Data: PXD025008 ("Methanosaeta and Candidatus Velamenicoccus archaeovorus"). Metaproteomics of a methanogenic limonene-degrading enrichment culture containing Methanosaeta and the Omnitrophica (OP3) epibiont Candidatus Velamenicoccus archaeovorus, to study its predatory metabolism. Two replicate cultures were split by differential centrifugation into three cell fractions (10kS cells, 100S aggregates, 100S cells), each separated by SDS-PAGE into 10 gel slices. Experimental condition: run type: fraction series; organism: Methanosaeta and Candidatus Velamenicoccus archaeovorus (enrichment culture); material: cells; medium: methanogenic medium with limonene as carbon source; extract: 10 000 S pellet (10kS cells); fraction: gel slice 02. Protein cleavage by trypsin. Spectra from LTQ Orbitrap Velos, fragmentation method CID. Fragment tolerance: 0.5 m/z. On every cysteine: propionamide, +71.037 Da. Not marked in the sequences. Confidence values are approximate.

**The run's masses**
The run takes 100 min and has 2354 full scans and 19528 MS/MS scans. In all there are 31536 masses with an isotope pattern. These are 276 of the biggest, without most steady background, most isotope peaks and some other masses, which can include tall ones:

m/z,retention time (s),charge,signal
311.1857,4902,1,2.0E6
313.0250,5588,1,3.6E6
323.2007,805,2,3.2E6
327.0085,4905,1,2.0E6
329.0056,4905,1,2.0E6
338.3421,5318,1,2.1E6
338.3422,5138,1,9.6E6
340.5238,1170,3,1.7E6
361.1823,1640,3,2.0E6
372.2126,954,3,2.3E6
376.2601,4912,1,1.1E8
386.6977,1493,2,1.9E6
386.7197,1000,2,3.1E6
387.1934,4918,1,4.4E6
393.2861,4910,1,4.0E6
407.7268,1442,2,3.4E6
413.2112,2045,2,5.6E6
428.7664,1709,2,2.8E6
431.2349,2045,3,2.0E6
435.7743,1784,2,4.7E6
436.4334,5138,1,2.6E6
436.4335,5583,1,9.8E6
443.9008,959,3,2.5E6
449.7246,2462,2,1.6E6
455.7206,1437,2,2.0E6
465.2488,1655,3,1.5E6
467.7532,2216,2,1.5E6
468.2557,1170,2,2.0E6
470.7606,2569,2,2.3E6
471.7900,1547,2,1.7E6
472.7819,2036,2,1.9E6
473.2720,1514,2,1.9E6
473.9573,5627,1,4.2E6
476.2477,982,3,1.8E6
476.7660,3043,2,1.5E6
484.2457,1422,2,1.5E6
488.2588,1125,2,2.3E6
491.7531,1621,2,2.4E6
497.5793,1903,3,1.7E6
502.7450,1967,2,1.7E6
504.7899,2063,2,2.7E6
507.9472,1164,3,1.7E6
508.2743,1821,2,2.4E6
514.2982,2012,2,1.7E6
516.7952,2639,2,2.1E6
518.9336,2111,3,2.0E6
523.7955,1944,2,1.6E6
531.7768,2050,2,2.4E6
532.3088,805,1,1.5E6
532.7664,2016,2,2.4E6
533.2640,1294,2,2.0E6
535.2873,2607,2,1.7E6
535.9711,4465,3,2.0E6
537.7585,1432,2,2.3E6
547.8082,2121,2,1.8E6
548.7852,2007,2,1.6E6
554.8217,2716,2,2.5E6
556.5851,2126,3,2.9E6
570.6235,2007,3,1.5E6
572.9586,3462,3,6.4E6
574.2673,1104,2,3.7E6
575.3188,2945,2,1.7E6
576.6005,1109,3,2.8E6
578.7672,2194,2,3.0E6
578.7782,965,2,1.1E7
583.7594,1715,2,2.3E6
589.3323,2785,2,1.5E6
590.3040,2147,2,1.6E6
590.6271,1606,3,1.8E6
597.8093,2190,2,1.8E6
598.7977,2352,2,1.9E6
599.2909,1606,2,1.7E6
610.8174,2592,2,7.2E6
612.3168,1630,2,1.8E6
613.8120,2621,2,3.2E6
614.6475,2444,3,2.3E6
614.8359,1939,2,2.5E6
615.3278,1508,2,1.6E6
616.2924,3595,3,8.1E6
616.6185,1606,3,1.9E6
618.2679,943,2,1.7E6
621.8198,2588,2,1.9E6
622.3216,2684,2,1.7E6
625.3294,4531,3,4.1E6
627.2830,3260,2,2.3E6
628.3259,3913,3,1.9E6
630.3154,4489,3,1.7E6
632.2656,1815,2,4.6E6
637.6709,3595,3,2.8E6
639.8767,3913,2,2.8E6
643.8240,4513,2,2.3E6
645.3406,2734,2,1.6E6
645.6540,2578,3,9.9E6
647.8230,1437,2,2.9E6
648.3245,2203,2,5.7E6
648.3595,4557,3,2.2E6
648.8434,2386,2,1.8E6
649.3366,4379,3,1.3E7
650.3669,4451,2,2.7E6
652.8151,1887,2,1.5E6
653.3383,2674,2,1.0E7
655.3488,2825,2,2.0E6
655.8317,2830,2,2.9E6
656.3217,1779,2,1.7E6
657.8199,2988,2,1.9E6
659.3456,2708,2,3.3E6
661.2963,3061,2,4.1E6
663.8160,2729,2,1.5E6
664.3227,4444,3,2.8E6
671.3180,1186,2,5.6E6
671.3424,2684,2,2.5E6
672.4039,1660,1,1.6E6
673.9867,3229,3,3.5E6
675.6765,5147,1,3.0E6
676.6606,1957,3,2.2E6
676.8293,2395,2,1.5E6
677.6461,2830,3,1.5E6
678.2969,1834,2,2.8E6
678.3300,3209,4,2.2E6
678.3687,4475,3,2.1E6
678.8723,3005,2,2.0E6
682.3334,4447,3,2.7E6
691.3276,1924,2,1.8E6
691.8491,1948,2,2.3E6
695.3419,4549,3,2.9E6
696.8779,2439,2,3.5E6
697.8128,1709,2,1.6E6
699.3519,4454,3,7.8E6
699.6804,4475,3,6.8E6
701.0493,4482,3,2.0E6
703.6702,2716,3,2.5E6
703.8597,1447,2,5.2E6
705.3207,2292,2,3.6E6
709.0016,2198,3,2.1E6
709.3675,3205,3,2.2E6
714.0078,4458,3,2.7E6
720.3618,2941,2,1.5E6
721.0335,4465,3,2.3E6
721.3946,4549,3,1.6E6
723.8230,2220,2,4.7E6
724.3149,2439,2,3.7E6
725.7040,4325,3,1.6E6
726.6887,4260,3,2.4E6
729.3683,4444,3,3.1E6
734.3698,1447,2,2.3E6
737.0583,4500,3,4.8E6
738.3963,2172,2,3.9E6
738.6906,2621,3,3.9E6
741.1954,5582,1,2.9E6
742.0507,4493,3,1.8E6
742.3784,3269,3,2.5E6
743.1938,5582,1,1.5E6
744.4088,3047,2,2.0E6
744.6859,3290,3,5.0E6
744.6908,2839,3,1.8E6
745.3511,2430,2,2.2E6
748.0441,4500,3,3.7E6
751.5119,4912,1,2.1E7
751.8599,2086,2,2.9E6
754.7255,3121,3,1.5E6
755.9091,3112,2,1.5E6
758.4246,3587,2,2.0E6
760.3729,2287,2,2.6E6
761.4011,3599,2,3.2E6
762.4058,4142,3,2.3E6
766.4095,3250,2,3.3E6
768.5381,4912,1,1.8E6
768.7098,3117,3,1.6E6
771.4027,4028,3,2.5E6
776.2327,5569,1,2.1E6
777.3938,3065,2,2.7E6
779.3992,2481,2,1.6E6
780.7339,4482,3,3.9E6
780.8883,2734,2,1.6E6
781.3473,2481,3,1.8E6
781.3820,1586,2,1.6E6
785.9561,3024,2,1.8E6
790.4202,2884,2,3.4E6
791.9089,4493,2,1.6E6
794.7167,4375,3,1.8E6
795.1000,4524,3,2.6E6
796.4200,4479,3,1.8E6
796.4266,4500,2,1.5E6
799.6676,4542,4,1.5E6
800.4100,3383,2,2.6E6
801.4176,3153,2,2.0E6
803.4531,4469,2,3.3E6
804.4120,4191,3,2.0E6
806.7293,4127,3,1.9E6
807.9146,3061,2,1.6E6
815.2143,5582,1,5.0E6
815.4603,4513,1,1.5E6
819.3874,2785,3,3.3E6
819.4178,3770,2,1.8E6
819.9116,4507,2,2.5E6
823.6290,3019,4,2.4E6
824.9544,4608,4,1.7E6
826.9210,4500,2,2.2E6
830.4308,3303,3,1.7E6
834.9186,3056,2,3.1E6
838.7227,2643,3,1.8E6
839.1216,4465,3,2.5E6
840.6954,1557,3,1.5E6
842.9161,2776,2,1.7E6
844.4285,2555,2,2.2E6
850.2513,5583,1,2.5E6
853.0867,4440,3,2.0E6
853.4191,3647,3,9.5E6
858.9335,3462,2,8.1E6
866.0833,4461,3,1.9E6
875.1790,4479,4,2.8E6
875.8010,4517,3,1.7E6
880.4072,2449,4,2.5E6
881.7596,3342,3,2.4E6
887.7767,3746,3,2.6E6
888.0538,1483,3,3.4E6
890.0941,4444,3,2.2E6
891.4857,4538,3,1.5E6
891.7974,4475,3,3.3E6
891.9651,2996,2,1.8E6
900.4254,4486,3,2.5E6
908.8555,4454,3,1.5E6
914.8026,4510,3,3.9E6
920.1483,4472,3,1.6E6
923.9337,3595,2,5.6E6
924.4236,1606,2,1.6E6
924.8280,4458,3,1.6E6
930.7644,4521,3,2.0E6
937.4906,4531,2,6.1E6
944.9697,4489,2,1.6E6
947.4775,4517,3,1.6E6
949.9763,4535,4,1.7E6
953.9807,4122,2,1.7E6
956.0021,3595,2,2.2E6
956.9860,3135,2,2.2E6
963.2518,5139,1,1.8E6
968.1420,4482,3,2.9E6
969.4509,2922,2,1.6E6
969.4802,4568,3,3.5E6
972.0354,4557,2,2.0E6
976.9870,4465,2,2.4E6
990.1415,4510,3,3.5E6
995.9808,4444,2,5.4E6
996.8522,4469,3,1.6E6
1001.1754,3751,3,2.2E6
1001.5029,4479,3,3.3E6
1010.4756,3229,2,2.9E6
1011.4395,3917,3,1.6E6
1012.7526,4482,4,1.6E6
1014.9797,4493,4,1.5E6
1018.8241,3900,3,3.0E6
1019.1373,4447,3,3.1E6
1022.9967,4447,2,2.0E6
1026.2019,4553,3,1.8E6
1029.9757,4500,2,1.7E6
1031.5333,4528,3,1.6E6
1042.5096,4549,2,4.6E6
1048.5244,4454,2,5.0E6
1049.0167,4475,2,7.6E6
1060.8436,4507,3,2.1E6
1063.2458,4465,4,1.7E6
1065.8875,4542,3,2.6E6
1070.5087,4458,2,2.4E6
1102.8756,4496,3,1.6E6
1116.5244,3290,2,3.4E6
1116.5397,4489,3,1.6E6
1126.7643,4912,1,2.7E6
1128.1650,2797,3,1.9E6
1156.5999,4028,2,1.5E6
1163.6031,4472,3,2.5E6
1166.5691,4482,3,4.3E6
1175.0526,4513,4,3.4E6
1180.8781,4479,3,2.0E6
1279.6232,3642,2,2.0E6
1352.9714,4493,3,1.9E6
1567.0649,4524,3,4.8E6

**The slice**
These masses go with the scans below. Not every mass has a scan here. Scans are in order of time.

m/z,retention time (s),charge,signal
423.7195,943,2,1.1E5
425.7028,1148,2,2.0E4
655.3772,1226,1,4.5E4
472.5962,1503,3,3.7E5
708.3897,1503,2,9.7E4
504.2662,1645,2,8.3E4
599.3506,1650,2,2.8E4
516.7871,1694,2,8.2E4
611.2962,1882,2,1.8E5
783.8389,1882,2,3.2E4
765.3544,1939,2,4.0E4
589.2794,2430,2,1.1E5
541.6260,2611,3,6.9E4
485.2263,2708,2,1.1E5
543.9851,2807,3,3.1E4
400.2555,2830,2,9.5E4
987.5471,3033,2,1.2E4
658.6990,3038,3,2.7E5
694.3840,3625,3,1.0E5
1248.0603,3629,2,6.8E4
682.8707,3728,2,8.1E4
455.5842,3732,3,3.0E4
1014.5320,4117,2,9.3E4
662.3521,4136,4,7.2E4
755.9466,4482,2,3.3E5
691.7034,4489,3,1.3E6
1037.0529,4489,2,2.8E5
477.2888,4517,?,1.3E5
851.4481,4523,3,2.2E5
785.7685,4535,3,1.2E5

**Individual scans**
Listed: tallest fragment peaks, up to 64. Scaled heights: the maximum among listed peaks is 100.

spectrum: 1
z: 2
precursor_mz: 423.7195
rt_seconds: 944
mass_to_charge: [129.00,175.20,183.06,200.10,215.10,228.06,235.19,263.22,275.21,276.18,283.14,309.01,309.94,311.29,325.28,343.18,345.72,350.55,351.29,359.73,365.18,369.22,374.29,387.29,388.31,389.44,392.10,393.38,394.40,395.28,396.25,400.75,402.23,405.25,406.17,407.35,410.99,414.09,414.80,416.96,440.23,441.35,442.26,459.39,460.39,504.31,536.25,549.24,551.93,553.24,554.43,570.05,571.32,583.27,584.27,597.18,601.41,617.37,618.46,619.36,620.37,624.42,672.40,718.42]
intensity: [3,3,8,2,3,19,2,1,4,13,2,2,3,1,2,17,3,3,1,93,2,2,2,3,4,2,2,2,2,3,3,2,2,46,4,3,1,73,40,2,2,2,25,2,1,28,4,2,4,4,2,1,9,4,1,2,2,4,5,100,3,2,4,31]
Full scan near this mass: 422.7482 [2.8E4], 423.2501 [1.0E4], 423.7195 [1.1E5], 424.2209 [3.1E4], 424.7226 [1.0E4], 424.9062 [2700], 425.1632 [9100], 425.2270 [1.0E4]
Best match: GAVDVETR
Certainty: 99%
Identified fragments: 129.00 b2; 175.20 y1; 228.06 b3; 276.18 y2; 343.18 b4; 359.73 y6²⁺; 387.29 y3-H2O; 388.31 y3-NH3; 395.28 y7²⁺; 405.25 y3; 406.17 y3 iso1; 414.80 p-H2O²⁺; 442.26 b5; 504.31 y4; 553.24 b6-H2O; 554.43 b6-H2O iso1; 571.32 b6; 619.36 y5; 620.37 y5 iso1; 672.40 b7; 718.42 y6

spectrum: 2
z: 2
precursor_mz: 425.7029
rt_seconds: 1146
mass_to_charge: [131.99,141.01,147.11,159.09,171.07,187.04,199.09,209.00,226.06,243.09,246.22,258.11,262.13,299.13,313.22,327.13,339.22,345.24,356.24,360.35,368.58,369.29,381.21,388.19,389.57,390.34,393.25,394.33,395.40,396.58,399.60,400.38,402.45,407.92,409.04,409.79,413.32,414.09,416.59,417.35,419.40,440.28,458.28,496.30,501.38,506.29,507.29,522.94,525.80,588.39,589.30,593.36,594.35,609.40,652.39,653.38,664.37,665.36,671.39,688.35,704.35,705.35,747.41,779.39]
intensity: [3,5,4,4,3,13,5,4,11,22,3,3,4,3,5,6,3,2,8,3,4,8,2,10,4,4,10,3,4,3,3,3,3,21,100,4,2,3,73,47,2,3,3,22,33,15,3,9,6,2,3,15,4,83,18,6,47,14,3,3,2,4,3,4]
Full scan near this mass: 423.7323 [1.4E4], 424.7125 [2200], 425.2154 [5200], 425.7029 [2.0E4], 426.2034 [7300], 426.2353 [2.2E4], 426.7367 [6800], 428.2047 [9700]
Best match: ADASLMDK
Certainty: 99%
Identified fragments: 147.11 y1; 159.09 a2; 187.04 b2; 258.11 b3; 262.13 y2; 327.13 b4-H2O; 345.24 b4; 393.25 y3; 394.33 y3 iso1; 416.59 p-H2O²⁺; 440.28 b5-H2O; 458.28 b5; 506.29 y4; 507.29 y4 iso1; 589.30 b6; 593.36 y5; 594.35 y5 iso1; 664.37 y6; 665.36 y6 iso1; 704.35 b7; 779.39 y7

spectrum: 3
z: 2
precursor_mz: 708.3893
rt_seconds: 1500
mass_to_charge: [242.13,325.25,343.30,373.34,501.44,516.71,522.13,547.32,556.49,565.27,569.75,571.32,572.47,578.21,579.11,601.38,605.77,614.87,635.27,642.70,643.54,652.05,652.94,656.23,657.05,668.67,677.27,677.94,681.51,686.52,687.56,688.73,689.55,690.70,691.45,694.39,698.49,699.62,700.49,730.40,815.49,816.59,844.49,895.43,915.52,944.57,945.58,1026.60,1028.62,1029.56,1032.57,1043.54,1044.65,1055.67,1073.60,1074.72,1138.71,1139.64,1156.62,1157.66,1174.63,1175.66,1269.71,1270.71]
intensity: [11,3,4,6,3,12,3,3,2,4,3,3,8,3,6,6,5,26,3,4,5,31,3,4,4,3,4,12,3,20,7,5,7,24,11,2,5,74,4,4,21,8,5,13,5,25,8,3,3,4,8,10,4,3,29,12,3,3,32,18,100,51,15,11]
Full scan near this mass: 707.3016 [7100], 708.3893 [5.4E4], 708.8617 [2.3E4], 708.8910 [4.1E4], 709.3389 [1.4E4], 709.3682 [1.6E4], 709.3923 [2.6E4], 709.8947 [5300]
Best match: LKTEEENAQLLK
Certainty: 99%
Identified fragments: 242.13 b2; 325.25 b3-H2O; 343.30 b3; 373.34 y3; 501.44 y4; 572.47 y5; 601.38 b5; 652.05 y11²⁺; 686.52 y6; 687.56 y6 iso1; 699.62 p-H2O²⁺; 730.40 b6; 815.49 y7; 816.59 y7 iso1; 844.49 b7; 915.52 b8; 944.57 y8; 945.58 y8 iso1; 1026.60 b9-NH3; 1043.54 b9; 1044.65 b9 iso1; 1055.67 y9-H2O; 1073.60 y9; 1074.72 y9 iso1; 1138.71 b10-H2O; 1156.62 b10; 1174.63 y10; 1175.66 y10 iso1; 1269.71 b11; 1270.71 b11 iso1

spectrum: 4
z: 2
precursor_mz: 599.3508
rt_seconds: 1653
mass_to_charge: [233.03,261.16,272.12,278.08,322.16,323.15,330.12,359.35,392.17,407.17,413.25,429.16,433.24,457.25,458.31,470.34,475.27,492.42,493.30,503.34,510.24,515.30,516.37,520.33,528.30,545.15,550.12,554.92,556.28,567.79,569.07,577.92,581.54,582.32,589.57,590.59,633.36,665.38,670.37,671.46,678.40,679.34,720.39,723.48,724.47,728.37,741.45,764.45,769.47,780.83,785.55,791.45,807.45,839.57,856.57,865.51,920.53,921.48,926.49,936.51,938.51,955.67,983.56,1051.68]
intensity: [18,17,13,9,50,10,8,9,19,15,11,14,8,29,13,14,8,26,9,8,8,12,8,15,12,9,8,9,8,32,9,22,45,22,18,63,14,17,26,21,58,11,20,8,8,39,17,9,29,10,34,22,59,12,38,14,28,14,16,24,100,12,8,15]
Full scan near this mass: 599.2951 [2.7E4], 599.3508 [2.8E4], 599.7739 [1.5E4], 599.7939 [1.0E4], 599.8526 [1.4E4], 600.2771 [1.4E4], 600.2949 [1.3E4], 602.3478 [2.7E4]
Best match: GGQVANGGVVVIK
Certainty: 99%
Identified fragments: 359.35 y3; 413.25 b5; 510.24 b6-NH3; 556.28 a7; 590.59 p-H2O²⁺; 723.48 b9-NH3; 785.55 y8; 839.57 b10 or y9-NH3; 856.57 y9; 920.53 b11-H2O; 938.51 b11; 955.67 y10; 1051.68 b12

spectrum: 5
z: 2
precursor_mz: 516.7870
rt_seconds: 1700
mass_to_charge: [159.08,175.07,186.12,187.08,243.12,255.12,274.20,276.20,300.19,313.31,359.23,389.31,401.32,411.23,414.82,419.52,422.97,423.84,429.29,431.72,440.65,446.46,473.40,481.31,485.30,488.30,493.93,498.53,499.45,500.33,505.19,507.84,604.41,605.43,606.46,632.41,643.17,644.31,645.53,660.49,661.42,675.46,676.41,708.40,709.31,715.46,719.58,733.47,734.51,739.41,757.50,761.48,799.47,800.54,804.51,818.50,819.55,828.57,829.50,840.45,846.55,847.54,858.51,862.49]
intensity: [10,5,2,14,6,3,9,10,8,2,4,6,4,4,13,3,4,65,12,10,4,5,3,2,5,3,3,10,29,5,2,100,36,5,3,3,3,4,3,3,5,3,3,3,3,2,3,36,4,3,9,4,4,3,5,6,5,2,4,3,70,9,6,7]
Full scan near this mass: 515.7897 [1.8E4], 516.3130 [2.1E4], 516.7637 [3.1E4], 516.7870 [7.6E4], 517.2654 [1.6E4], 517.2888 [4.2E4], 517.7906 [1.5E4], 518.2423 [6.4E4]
Best match: SVLESQITR
Certainty: 99%
Identified fragments: 159.08 a2; 187.08 b2; 276.20 y2; 300.19 b3; 389.31 y3; 401.32 a4; 411.23 b4-H2O; 414.82 y7-H2O²⁺; 423.84 y7²⁺; 429.29 b4; 488.30 a5; 499.45 y4-H2O; 507.84 p-H2O²⁺; 604.41 y5; 605.43 y5 iso1; 644.31 b6; 715.46 y6-H2O; 733.47 y6; 734.51 y6 iso1; 739.41 b7-H2O; 757.50 b7; 828.57 y7-H2O; 829.50 y7-NH3; 840.45 b8-H2O; 846.55 y7; 847.54 y7 iso1; 858.51 b8

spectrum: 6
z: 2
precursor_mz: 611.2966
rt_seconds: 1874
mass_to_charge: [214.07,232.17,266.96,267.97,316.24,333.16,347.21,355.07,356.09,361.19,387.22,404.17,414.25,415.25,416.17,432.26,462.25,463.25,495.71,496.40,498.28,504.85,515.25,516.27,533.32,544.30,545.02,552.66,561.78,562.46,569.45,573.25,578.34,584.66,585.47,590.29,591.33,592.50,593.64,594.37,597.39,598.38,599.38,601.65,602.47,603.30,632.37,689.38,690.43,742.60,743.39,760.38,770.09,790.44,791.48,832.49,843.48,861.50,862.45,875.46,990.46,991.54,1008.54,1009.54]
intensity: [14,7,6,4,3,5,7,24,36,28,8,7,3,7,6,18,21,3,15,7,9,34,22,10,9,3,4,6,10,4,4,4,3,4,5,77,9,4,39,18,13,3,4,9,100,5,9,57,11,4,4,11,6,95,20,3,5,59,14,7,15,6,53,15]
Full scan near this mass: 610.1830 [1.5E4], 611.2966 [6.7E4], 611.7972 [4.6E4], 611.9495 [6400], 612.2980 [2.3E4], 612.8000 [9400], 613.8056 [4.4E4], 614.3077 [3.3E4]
Best match: VNFATVQDDGR
Certainty: 99%
Identified fragments: 214.07 b2; 232.17 y2; 333.16 a3; 347.21 y3; 361.19 b3; 404.17 a4; 414.25 b4-H2O; 415.25 b4-NH3; 432.26 b4; 462.25 y4; 463.25 y4 iso1; 504.85 y9²⁺; 515.25 b5-H2O; 533.32 b5; 561.78 y10²⁺; 573.25 y5-NH3; 590.29 y5; 591.33 y5 iso1; 602.47 p-H2O²⁺; 632.37 b6; 689.38 y6; 690.43 y6 iso1; 743.39 b7-NH3; 760.38 b7; 790.44 y7; 791.48 y7 iso1; 843.48 y8-H2O; 861.50 y8; 862.45 y8 iso1; 875.46 b8; 990.46 b9; 1008.54 y9; 1009.54 y9 iso1

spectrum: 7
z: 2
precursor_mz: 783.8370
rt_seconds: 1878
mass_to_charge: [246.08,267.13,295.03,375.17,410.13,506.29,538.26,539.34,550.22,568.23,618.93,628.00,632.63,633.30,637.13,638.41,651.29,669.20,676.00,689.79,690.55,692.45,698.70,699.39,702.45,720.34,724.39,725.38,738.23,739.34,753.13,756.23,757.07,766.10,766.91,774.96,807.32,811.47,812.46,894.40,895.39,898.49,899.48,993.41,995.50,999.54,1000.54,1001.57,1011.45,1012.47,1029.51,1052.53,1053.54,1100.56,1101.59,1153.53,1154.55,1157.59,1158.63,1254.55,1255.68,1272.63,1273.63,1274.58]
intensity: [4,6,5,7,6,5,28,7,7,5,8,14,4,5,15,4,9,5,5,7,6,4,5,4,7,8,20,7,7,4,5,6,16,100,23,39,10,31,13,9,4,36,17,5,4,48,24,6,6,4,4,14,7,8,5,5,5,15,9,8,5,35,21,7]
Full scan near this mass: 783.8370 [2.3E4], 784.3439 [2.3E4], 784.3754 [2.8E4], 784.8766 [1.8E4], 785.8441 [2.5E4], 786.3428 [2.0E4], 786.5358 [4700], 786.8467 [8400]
Best match: YMDGTTSSSVYEAR
Certainty: 99%
Identified fragments: 246.08 y2; 267.13 a2; 295.03 b2; 375.17 y3; 410.13 b3; 538.26 y4; 539.34 y4 iso1; 550.22 b5-H2O; 568.23 b5; 628.00 y12-H2O²⁺; 637.13 y12²⁺; 651.29 b6-H2O; 669.20 b6; 702.45 y13²⁺; 724.39 y6; 725.38 y6 iso1; 738.23 b7-H2O; 739.34 b7-H2O iso1; 756.23 b7; 774.96 p-H2O²⁺; 811.47 y7; 812.46 y7 iso1; 898.49 y8; 899.48 y8 iso1; 999.54 y9; 1000.54 y9 iso1; 1011.45 b10-H2O; 1012.47 b10-H2O iso1; 1029.51 b10; 1100.56 y10; 1101.59 y10 iso1; 1157.59 y11; 1158.63 y11 iso1; 1254.55 y12-H2O; 1272.63 y12; 1273.63 y12 iso1

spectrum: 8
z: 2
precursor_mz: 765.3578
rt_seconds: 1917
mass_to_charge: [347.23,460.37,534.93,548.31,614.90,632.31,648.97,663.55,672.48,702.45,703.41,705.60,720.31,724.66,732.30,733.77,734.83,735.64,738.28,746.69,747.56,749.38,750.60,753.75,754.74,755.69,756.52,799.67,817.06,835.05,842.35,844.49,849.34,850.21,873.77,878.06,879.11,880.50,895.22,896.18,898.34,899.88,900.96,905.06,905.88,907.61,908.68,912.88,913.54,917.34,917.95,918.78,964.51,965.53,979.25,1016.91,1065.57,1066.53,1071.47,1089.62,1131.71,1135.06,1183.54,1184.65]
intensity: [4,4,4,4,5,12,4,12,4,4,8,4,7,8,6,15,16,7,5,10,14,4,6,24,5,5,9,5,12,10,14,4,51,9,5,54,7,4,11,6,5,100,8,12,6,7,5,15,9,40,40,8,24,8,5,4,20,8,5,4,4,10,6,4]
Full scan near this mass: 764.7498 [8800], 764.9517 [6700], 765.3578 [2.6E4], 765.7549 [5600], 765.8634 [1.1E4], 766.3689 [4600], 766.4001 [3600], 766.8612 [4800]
Best match: VSDYTGGM(ox)AGDITVK
Certainty: 90%
Identified fragments: 347.23 y3; 460.37 y4; 548.31 b5-H2O; 614.90 y12²⁺; 632.31 y6; 663.55 y13-H2O²⁺; 672.48 y13²⁺; 703.41 y7; 756.52 p-H2O²⁺; 898.34 b9; 964.51 y10; 965.53 y10 iso1; 1065.57 y11; 1066.53 y11 iso1; 1183.54 b12; 1184.65 b12 iso1

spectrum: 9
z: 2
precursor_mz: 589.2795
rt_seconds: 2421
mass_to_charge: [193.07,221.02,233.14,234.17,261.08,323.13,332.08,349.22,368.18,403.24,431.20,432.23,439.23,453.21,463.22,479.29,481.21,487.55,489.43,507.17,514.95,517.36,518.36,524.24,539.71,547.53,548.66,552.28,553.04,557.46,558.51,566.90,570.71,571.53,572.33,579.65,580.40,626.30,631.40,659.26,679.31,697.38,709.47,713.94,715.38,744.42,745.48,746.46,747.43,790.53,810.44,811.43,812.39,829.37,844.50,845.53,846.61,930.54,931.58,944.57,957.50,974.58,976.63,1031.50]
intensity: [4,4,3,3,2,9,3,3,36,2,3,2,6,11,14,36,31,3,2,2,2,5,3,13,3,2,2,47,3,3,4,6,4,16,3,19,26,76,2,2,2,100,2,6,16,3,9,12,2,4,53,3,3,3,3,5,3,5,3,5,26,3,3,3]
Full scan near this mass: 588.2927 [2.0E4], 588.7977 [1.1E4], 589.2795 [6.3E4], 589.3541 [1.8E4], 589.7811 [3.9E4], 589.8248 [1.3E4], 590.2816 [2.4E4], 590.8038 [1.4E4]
Best match: GYFIAYNDSK
Certainty: 99%
Identified fragments: 193.07 a2; 221.02 b2; 234.17 y2; 349.22 y3; 368.18 b3; 453.21 a4; 463.22 y4 or b4-H2O; 479.29 y8²⁺; 481.21 b4; 524.24 a5; 552.28 b5; 580.40 p-H2O²⁺; 626.30 y5; 679.31 y6-H2O; 697.38 y6; 715.38 b6; 810.44 y7; 829.37 b7; 944.57 b8; 957.50 y8; 1031.50 b9

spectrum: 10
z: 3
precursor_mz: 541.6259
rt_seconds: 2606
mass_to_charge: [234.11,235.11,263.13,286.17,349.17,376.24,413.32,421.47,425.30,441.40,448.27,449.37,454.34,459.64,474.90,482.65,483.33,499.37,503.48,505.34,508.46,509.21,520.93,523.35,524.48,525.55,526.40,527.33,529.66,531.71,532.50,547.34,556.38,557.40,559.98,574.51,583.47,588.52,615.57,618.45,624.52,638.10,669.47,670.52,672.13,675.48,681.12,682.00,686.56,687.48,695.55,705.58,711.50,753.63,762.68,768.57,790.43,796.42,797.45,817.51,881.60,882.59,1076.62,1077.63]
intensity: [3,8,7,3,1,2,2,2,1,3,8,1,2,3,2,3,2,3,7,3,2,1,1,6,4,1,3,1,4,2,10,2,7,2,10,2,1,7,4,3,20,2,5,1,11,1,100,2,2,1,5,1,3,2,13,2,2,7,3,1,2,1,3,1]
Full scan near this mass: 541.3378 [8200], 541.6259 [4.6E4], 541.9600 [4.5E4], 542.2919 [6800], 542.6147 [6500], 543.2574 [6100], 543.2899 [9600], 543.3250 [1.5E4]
Best match: VYLELSKDGAVVDSK
Certainty: 99%
Identified fragments: 234.11 y2; 235.11 a2; 263.13 b2; 376.24 b3; 448.27 y4; 449.37 y4 iso1; 505.34 b4; 547.34 y5; 559.98 y11²⁺; 588.52 b11²⁺; 624.52 y12²⁺; 638.10 b12²⁺; 672.13 y13-H2O²⁺; 681.12 y13²⁺; 695.55 b13²⁺; 762.68 y14²⁺; 790.43 y8; 1076.62 b10; 1077.63 b10 iso1

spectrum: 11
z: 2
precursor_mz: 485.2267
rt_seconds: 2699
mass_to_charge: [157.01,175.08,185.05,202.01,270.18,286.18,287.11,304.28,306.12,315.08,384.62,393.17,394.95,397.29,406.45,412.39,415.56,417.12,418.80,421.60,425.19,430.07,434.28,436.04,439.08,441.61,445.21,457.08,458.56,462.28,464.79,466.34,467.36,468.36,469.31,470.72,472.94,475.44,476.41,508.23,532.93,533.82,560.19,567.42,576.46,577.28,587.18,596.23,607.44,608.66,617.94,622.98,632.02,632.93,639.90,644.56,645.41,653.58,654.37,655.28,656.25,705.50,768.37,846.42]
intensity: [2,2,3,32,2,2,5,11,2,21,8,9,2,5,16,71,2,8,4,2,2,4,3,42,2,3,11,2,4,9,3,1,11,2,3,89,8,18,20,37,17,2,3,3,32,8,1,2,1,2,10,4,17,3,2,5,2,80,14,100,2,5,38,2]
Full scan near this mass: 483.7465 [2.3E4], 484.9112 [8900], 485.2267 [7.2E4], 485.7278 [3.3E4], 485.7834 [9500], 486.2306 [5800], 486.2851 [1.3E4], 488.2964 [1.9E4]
Best match: SNIFDSMR
Certainty: 99%
Identified fragments: 175.08 y1; 185.05 b2-NH3; 202.01 b2; 287.11 a3; 306.12 y2; 315.08 b3; 393.17 y3; 434.28 a4; 445.21 b4-NH3; 462.28 b4; 476.41 p-H2O²⁺; 508.23 y4; 560.19 b5-NH3; 577.28 b5; 655.28 y5; 656.25 y5 iso1; 768.37 y6

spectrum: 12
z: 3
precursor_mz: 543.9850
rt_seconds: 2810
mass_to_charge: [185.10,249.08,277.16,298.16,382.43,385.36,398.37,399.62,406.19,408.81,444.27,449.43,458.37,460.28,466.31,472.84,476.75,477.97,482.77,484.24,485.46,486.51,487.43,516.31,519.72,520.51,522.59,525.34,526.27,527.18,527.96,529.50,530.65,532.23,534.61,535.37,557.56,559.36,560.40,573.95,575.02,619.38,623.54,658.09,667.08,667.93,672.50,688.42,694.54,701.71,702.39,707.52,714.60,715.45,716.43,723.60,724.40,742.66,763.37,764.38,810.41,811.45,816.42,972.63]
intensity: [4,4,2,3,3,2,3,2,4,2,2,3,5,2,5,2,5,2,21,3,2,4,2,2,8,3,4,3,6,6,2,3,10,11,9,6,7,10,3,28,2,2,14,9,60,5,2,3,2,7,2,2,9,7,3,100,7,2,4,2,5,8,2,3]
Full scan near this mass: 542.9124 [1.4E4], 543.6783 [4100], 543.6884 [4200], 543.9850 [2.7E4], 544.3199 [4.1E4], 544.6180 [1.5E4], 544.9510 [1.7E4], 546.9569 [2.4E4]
Best match: ALISVSDKTGVVELAK
Certainty: 99%
Identified fragments: 185.10 b2; 298.16 b3; 408.81 y8²⁺; 458.37 b9²⁺; 460.28 y4; 466.31 b5-H2O; 472.84 y9²⁺; 482.77 y14³⁺; 484.24 b5; 530.65 y10²⁺; 559.36 y5; 560.40 y5 iso1; 573.95 y11²⁺; 623.54 y12²⁺; 667.08 y13²⁺; 714.60 y14-H2O²⁺; 723.60 y14²⁺; 816.42 y8; 972.63 b10

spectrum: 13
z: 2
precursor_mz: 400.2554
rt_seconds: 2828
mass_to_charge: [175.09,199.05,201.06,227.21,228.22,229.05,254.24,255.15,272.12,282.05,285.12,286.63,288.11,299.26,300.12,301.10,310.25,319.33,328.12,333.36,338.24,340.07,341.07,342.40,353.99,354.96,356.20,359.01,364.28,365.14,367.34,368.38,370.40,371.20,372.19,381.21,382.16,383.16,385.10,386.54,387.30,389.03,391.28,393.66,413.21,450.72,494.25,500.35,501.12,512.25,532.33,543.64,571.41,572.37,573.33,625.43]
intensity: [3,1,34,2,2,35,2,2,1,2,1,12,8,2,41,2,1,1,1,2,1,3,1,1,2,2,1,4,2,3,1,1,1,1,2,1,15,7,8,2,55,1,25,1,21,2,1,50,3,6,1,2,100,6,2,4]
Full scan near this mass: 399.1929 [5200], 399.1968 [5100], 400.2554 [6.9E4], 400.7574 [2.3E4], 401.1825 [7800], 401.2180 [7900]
Best match: DLAIVLR
Certainty: 99%
Identified fragments: 175.09 y1; 201.06 a2; 229.05 b2; 286.63 y5²⁺; 288.11 y2; 300.12 b3; 387.30 y3; 391.28 p-H2O²⁺; 413.21 b4; 500.35 y4; 512.25 b5; 571.41 y5; 572.37 y5 iso1; 625.43 b6

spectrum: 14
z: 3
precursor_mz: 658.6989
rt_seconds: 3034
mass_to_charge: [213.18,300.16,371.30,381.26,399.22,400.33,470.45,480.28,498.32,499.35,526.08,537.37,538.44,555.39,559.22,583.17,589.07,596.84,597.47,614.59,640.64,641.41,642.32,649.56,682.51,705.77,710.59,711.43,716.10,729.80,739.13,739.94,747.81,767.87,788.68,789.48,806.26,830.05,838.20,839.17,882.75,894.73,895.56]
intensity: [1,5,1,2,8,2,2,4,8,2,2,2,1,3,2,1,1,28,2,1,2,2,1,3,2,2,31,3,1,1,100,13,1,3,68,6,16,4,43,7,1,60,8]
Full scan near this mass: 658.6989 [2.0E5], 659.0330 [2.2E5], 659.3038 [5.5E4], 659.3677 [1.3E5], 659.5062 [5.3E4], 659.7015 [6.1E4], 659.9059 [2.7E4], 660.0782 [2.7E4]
Best match: SVIVVGPELNLHQCGLPK
Certainty: 90%
Identified fragments: 300.16 b3; 381.26 b4-H2O; 399.22 b4; 400.33 b4 iso1; 480.28 b5-H2O; 498.32 b5; 499.35 b5 iso1; 526.08 y14³⁺; 555.39 b6; 596.84 y16³⁺; 597.47 y10²⁺; 710.59 y12²⁺; 739.13 y13²⁺; 788.68 y14²⁺; 838.20 y15²⁺; 894.73 y16²⁺

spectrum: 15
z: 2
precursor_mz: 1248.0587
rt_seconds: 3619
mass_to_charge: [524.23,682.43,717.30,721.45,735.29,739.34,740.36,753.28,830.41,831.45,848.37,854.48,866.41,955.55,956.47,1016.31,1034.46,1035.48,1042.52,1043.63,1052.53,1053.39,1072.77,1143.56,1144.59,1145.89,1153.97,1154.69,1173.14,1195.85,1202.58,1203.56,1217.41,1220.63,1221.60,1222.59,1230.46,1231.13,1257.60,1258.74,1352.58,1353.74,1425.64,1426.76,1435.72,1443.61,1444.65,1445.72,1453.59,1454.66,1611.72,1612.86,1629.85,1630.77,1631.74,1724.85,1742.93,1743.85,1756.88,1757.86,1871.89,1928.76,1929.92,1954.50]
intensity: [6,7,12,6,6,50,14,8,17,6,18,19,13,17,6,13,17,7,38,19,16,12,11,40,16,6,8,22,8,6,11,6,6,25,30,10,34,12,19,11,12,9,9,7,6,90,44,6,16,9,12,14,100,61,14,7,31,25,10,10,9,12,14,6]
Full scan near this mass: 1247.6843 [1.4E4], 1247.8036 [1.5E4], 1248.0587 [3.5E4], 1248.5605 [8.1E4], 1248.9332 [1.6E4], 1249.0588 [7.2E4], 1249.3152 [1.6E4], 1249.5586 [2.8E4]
Best match: unknown

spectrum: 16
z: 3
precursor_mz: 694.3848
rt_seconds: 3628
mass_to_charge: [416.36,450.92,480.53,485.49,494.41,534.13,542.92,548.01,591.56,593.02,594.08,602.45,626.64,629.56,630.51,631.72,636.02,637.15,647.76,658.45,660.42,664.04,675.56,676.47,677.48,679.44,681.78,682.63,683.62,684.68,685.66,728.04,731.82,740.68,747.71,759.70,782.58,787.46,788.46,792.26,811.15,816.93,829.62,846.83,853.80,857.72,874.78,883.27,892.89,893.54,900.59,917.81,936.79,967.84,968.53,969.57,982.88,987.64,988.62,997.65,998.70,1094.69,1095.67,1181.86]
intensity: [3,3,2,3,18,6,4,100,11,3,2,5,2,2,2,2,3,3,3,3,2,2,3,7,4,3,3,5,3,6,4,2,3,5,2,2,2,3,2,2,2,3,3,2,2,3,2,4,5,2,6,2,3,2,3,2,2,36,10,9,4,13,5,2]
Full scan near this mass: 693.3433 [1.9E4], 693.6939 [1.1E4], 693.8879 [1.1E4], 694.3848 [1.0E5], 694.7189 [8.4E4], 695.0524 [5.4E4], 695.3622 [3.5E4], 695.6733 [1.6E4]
Best match: GFRPSLELSPPANLADVGIK
Certainty: 99%
Identified fragments: 416.36 y4; 494.41 b9²⁺; 542.92 b10²⁺; 548.01 y11²⁺; 591.56 y12²⁺ or b11²⁺; 602.45 y6; 658.45 b6; 787.46 b7; 829.62 y8; 987.64 b9; 988.62 b9 iso1; 997.65 y10; 998.70 y10 iso1; 1094.69 y11; 1095.67 y11 iso1

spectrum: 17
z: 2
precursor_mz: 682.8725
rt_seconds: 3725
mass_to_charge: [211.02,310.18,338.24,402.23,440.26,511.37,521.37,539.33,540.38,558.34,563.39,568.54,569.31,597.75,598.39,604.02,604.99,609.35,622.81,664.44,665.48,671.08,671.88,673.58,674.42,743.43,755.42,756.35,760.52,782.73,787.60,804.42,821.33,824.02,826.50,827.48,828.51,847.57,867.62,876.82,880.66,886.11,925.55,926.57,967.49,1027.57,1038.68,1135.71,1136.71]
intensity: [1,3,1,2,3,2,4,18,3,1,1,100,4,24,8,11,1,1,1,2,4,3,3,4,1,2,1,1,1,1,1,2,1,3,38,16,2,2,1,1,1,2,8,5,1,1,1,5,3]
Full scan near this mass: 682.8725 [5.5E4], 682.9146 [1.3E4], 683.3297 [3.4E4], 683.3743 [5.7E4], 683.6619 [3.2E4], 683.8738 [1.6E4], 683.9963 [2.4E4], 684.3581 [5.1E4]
Best match: TGAPIVPMFIYR
Certainty: 99%
Identified fragments: 310.18 b4-NH3; 338.24 y2; 440.26 b5; 511.37 a6; 521.37 b6-H2O; 539.33 b6; 540.38 b6 iso1; 568.54 y9²⁺; 598.39 y4; 604.02 y10²⁺; 826.50 y6; 827.48 y6 iso1; 925.55 y7; 926.57 y7 iso1; 1027.57 b10; 1135.71 y9; 1136.71 y9 iso1

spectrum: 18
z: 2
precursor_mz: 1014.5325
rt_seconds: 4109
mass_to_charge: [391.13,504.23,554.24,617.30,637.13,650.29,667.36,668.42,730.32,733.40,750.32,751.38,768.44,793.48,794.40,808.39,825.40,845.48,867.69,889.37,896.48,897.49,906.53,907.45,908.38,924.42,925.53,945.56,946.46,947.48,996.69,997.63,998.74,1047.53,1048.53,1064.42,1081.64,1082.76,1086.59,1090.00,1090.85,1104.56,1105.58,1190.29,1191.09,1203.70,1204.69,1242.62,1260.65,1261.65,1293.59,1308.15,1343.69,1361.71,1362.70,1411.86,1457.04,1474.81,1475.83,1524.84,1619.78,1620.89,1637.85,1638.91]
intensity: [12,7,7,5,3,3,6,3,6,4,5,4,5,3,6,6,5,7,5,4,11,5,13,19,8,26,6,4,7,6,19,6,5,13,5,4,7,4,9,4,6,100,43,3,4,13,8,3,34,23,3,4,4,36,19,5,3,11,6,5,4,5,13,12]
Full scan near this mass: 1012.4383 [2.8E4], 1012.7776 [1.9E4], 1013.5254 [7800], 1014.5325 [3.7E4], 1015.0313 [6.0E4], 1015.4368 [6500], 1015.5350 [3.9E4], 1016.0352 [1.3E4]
Best match: unidentified

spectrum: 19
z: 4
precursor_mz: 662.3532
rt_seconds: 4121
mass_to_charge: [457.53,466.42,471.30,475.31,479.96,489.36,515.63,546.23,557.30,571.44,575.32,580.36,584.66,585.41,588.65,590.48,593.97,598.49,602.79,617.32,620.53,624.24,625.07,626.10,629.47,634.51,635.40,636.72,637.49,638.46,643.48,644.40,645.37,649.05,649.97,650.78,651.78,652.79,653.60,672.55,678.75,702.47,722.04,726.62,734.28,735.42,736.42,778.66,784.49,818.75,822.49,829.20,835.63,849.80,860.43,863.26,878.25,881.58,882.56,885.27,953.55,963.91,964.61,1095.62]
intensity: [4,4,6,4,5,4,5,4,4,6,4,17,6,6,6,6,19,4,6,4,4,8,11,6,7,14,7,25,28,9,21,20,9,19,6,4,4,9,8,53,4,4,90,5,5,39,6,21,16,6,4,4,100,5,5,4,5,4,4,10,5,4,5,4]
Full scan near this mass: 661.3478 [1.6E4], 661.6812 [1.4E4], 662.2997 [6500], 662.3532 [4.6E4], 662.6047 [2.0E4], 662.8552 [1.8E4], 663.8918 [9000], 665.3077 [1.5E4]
Best match: EKVESFGTVNLVAIEELEELKNR
Certainty: 90%
Identified fragments: 580.36 y9²⁺; 593.97 b11-H2O²⁺; 643.48 b12-H2O²⁺ or y17³⁺; 652.79 b12²⁺; 672.55 y11²⁺; 722.04 y12²⁺; 735.42 b14-H2O²⁺; 778.66 y13²⁺; 835.63 y14²⁺; 860.43 b8-H2O; 885.27 y15²⁺

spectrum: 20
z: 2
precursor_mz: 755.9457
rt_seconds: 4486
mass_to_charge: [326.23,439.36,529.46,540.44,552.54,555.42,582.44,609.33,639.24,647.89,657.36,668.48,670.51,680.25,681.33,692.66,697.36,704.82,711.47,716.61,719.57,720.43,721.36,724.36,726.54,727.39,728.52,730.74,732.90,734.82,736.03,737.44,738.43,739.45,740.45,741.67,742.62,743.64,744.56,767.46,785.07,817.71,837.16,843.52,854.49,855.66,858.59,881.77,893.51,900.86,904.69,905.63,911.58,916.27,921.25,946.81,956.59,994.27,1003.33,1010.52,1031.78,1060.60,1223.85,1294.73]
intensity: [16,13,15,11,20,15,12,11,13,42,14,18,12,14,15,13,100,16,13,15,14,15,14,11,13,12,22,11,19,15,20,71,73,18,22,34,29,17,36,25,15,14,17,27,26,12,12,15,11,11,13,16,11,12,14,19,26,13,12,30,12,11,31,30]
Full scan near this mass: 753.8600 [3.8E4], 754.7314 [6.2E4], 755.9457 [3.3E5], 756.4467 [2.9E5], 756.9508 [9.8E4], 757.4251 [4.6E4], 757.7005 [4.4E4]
Best match: AAIIGEIVSGVGGVAVV
Certainty: 99%
Identified fragments: 555.42 b6; 582.44 y7-H2O; 657.36 y8; 668.48 b7; 744.56 y9; 767.46 b8; 843.52 y10; 854.49 b9; 855.66 b9 iso1; 893.51 b10-H2O; 911.58 b10; 956.59 y11; 1010.52 b11; 1223.85 b14; 1294.73 b15

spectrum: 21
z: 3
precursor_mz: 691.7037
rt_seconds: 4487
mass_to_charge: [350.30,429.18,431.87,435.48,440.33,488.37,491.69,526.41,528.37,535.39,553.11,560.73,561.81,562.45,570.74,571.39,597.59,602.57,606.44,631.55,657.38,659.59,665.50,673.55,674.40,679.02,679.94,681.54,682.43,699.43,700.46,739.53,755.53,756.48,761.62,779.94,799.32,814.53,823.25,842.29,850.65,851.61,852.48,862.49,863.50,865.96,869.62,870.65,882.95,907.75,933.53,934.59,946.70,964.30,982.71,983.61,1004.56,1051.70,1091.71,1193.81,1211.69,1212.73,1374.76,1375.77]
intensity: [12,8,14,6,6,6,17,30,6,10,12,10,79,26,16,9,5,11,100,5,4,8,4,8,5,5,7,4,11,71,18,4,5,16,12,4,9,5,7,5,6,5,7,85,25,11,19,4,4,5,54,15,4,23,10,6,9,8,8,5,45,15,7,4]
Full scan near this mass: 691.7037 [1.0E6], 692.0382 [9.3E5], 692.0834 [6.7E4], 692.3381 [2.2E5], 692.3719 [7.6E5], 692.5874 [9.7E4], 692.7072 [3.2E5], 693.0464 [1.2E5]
Best match: TNNVVEVILSAAYPNNNLK
Certainty: 99%
Identified fragments: 350.30 y6²⁺; 429.18 b4; 431.87 y7²⁺; 488.37 y4; 491.69 b9²⁺; 526.41 b10-H2O²⁺; 528.37 b5; 535.39 b10²⁺; 561.81 b11-H2O²⁺; 570.74 b11²⁺; 602.57 y5 or y11²⁺; 606.44 b12²⁺; 657.38 b6; 659.59 y12²⁺; 679.02 b13-H2O²⁺; 682.43 y6-NH3; 699.43 y6; 700.46 y6 iso1; 756.48 b7; 823.25 y15²⁺; 850.65 b16²⁺; 852.48 b8-NH3; 862.49 y7; 863.50 y7 iso1; 869.62 b8; 870.65 b8 iso1; 933.53 y8; 934.59 y8 iso1; 964.30 b18²⁺; 982.71 b9; 983.61 b9 iso1; 1004.56 y9; 1091.71 y10; 1211.69 b12; 1212.73 b12 iso1; 1374.76 b13; 1375.77 b13 iso1

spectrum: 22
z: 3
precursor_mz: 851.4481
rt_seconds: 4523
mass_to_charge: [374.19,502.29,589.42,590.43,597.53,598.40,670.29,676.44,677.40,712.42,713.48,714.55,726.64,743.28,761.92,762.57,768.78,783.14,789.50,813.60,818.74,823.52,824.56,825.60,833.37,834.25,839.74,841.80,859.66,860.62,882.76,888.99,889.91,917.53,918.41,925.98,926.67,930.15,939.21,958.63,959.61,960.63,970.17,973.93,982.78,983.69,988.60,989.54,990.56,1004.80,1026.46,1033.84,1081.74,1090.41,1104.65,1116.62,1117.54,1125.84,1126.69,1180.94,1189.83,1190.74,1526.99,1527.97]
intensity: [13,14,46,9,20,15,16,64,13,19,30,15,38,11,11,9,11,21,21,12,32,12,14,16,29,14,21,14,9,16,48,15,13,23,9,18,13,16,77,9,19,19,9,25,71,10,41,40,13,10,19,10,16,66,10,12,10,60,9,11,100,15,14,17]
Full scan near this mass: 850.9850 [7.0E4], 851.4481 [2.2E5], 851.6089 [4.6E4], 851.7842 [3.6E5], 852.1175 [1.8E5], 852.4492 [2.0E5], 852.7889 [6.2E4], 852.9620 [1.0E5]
Best match: EGREELVDLPAELIAQISSQAQR
Certainty: 99%
Identified fragments: 374.19 y3; 502.29 y4; 589.42 y5; 590.43 y5 iso1; 676.44 y6; 677.40 y6 iso1; 726.64 b13²⁺; 783.14 b14²⁺; 789.50 y7; 818.74 b15²⁺; 882.76 b16²⁺; 917.53 y8; 918.41 y8 iso1; 930.15 b17-H2O²⁺; 939.21 b17²⁺; 982.78 b18²⁺; 988.60 y9; 1090.41 b20²⁺; 1116.62 b21-H2O²⁺; 1125.84 b21²⁺; 1189.83 b22²⁺

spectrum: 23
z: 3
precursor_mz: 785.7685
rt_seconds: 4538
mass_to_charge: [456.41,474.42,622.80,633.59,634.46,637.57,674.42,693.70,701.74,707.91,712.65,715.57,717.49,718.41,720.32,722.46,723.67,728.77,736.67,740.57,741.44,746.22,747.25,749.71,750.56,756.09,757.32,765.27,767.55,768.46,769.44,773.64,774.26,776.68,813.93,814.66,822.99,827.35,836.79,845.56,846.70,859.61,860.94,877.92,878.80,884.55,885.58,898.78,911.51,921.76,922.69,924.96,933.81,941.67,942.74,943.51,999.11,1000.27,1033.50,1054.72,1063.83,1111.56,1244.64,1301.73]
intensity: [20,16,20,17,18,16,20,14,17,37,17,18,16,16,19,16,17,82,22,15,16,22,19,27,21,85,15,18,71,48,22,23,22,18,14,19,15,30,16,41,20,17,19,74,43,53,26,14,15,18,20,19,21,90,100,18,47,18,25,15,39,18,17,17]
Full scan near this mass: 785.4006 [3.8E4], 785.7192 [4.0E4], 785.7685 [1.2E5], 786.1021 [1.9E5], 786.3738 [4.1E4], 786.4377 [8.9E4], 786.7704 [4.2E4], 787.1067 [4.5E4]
Best match: EGVFTVLVATGGIGIGPIAEIADR
Certainty: 90%
Identified fragments: 456.41 y4-H2O; 474.42 y4; 674.42 y6; 707.91 b15²⁺; 720.32 y15²⁺; 736.67 b16²⁺; 756.09 y16²⁺; 845.56 b8; 846.70 b8 iso1; 884.55 y8; 885.58 y8 iso1; 911.51 y19²⁺; 941.67 y9 or b20²⁺; 1054.72 y10; 1111.56 y11; 1244.64 b13; 1301.73 b14

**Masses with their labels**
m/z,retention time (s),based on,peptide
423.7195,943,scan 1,GAVDVETR
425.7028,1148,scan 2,ADASLMDK
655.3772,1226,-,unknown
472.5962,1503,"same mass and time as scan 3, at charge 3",LKTEEENAQLLK
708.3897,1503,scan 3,LKTEEENAQLLK
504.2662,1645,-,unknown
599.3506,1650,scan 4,GGQVANGGVVVIK
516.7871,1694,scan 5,SVLESQITR
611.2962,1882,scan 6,VNFATVQDDGR
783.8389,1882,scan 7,YMDGTTSSSVYEAR
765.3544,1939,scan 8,VSDYTGGM(ox)AGDITVK
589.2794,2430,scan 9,GYFIAYNDSK
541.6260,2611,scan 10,VYLELSKDGAVVDSK
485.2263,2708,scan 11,SNIFDSMR
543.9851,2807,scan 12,ALISVSDKTGVVELAK
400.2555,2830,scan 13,DLAIVLR
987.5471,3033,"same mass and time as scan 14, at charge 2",SVIVVGPELNLHQCGLPK
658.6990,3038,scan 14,SVIVVGPELNLHQCGLPK
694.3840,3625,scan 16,GFRPSLELSPPANLADVGIK
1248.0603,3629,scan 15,unknown
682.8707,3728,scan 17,TGAPIVPMFIYR
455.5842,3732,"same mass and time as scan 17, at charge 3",TGAPIVPMFIYR
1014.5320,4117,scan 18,unknown
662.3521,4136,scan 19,EKVESFGTVNLVAIEELEELKNR
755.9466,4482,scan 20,AAIIGEIVSGVGGVAVV
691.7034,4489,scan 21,TNNVVEVILSAAYPNNNLK
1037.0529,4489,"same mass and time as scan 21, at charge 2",TNNVVEVILSAAYPNNNLK
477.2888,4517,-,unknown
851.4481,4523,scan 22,EGREELVDLPAELIAQISSQAQR
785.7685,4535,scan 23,EGVFTVLVATGGIGIGPIAEIADR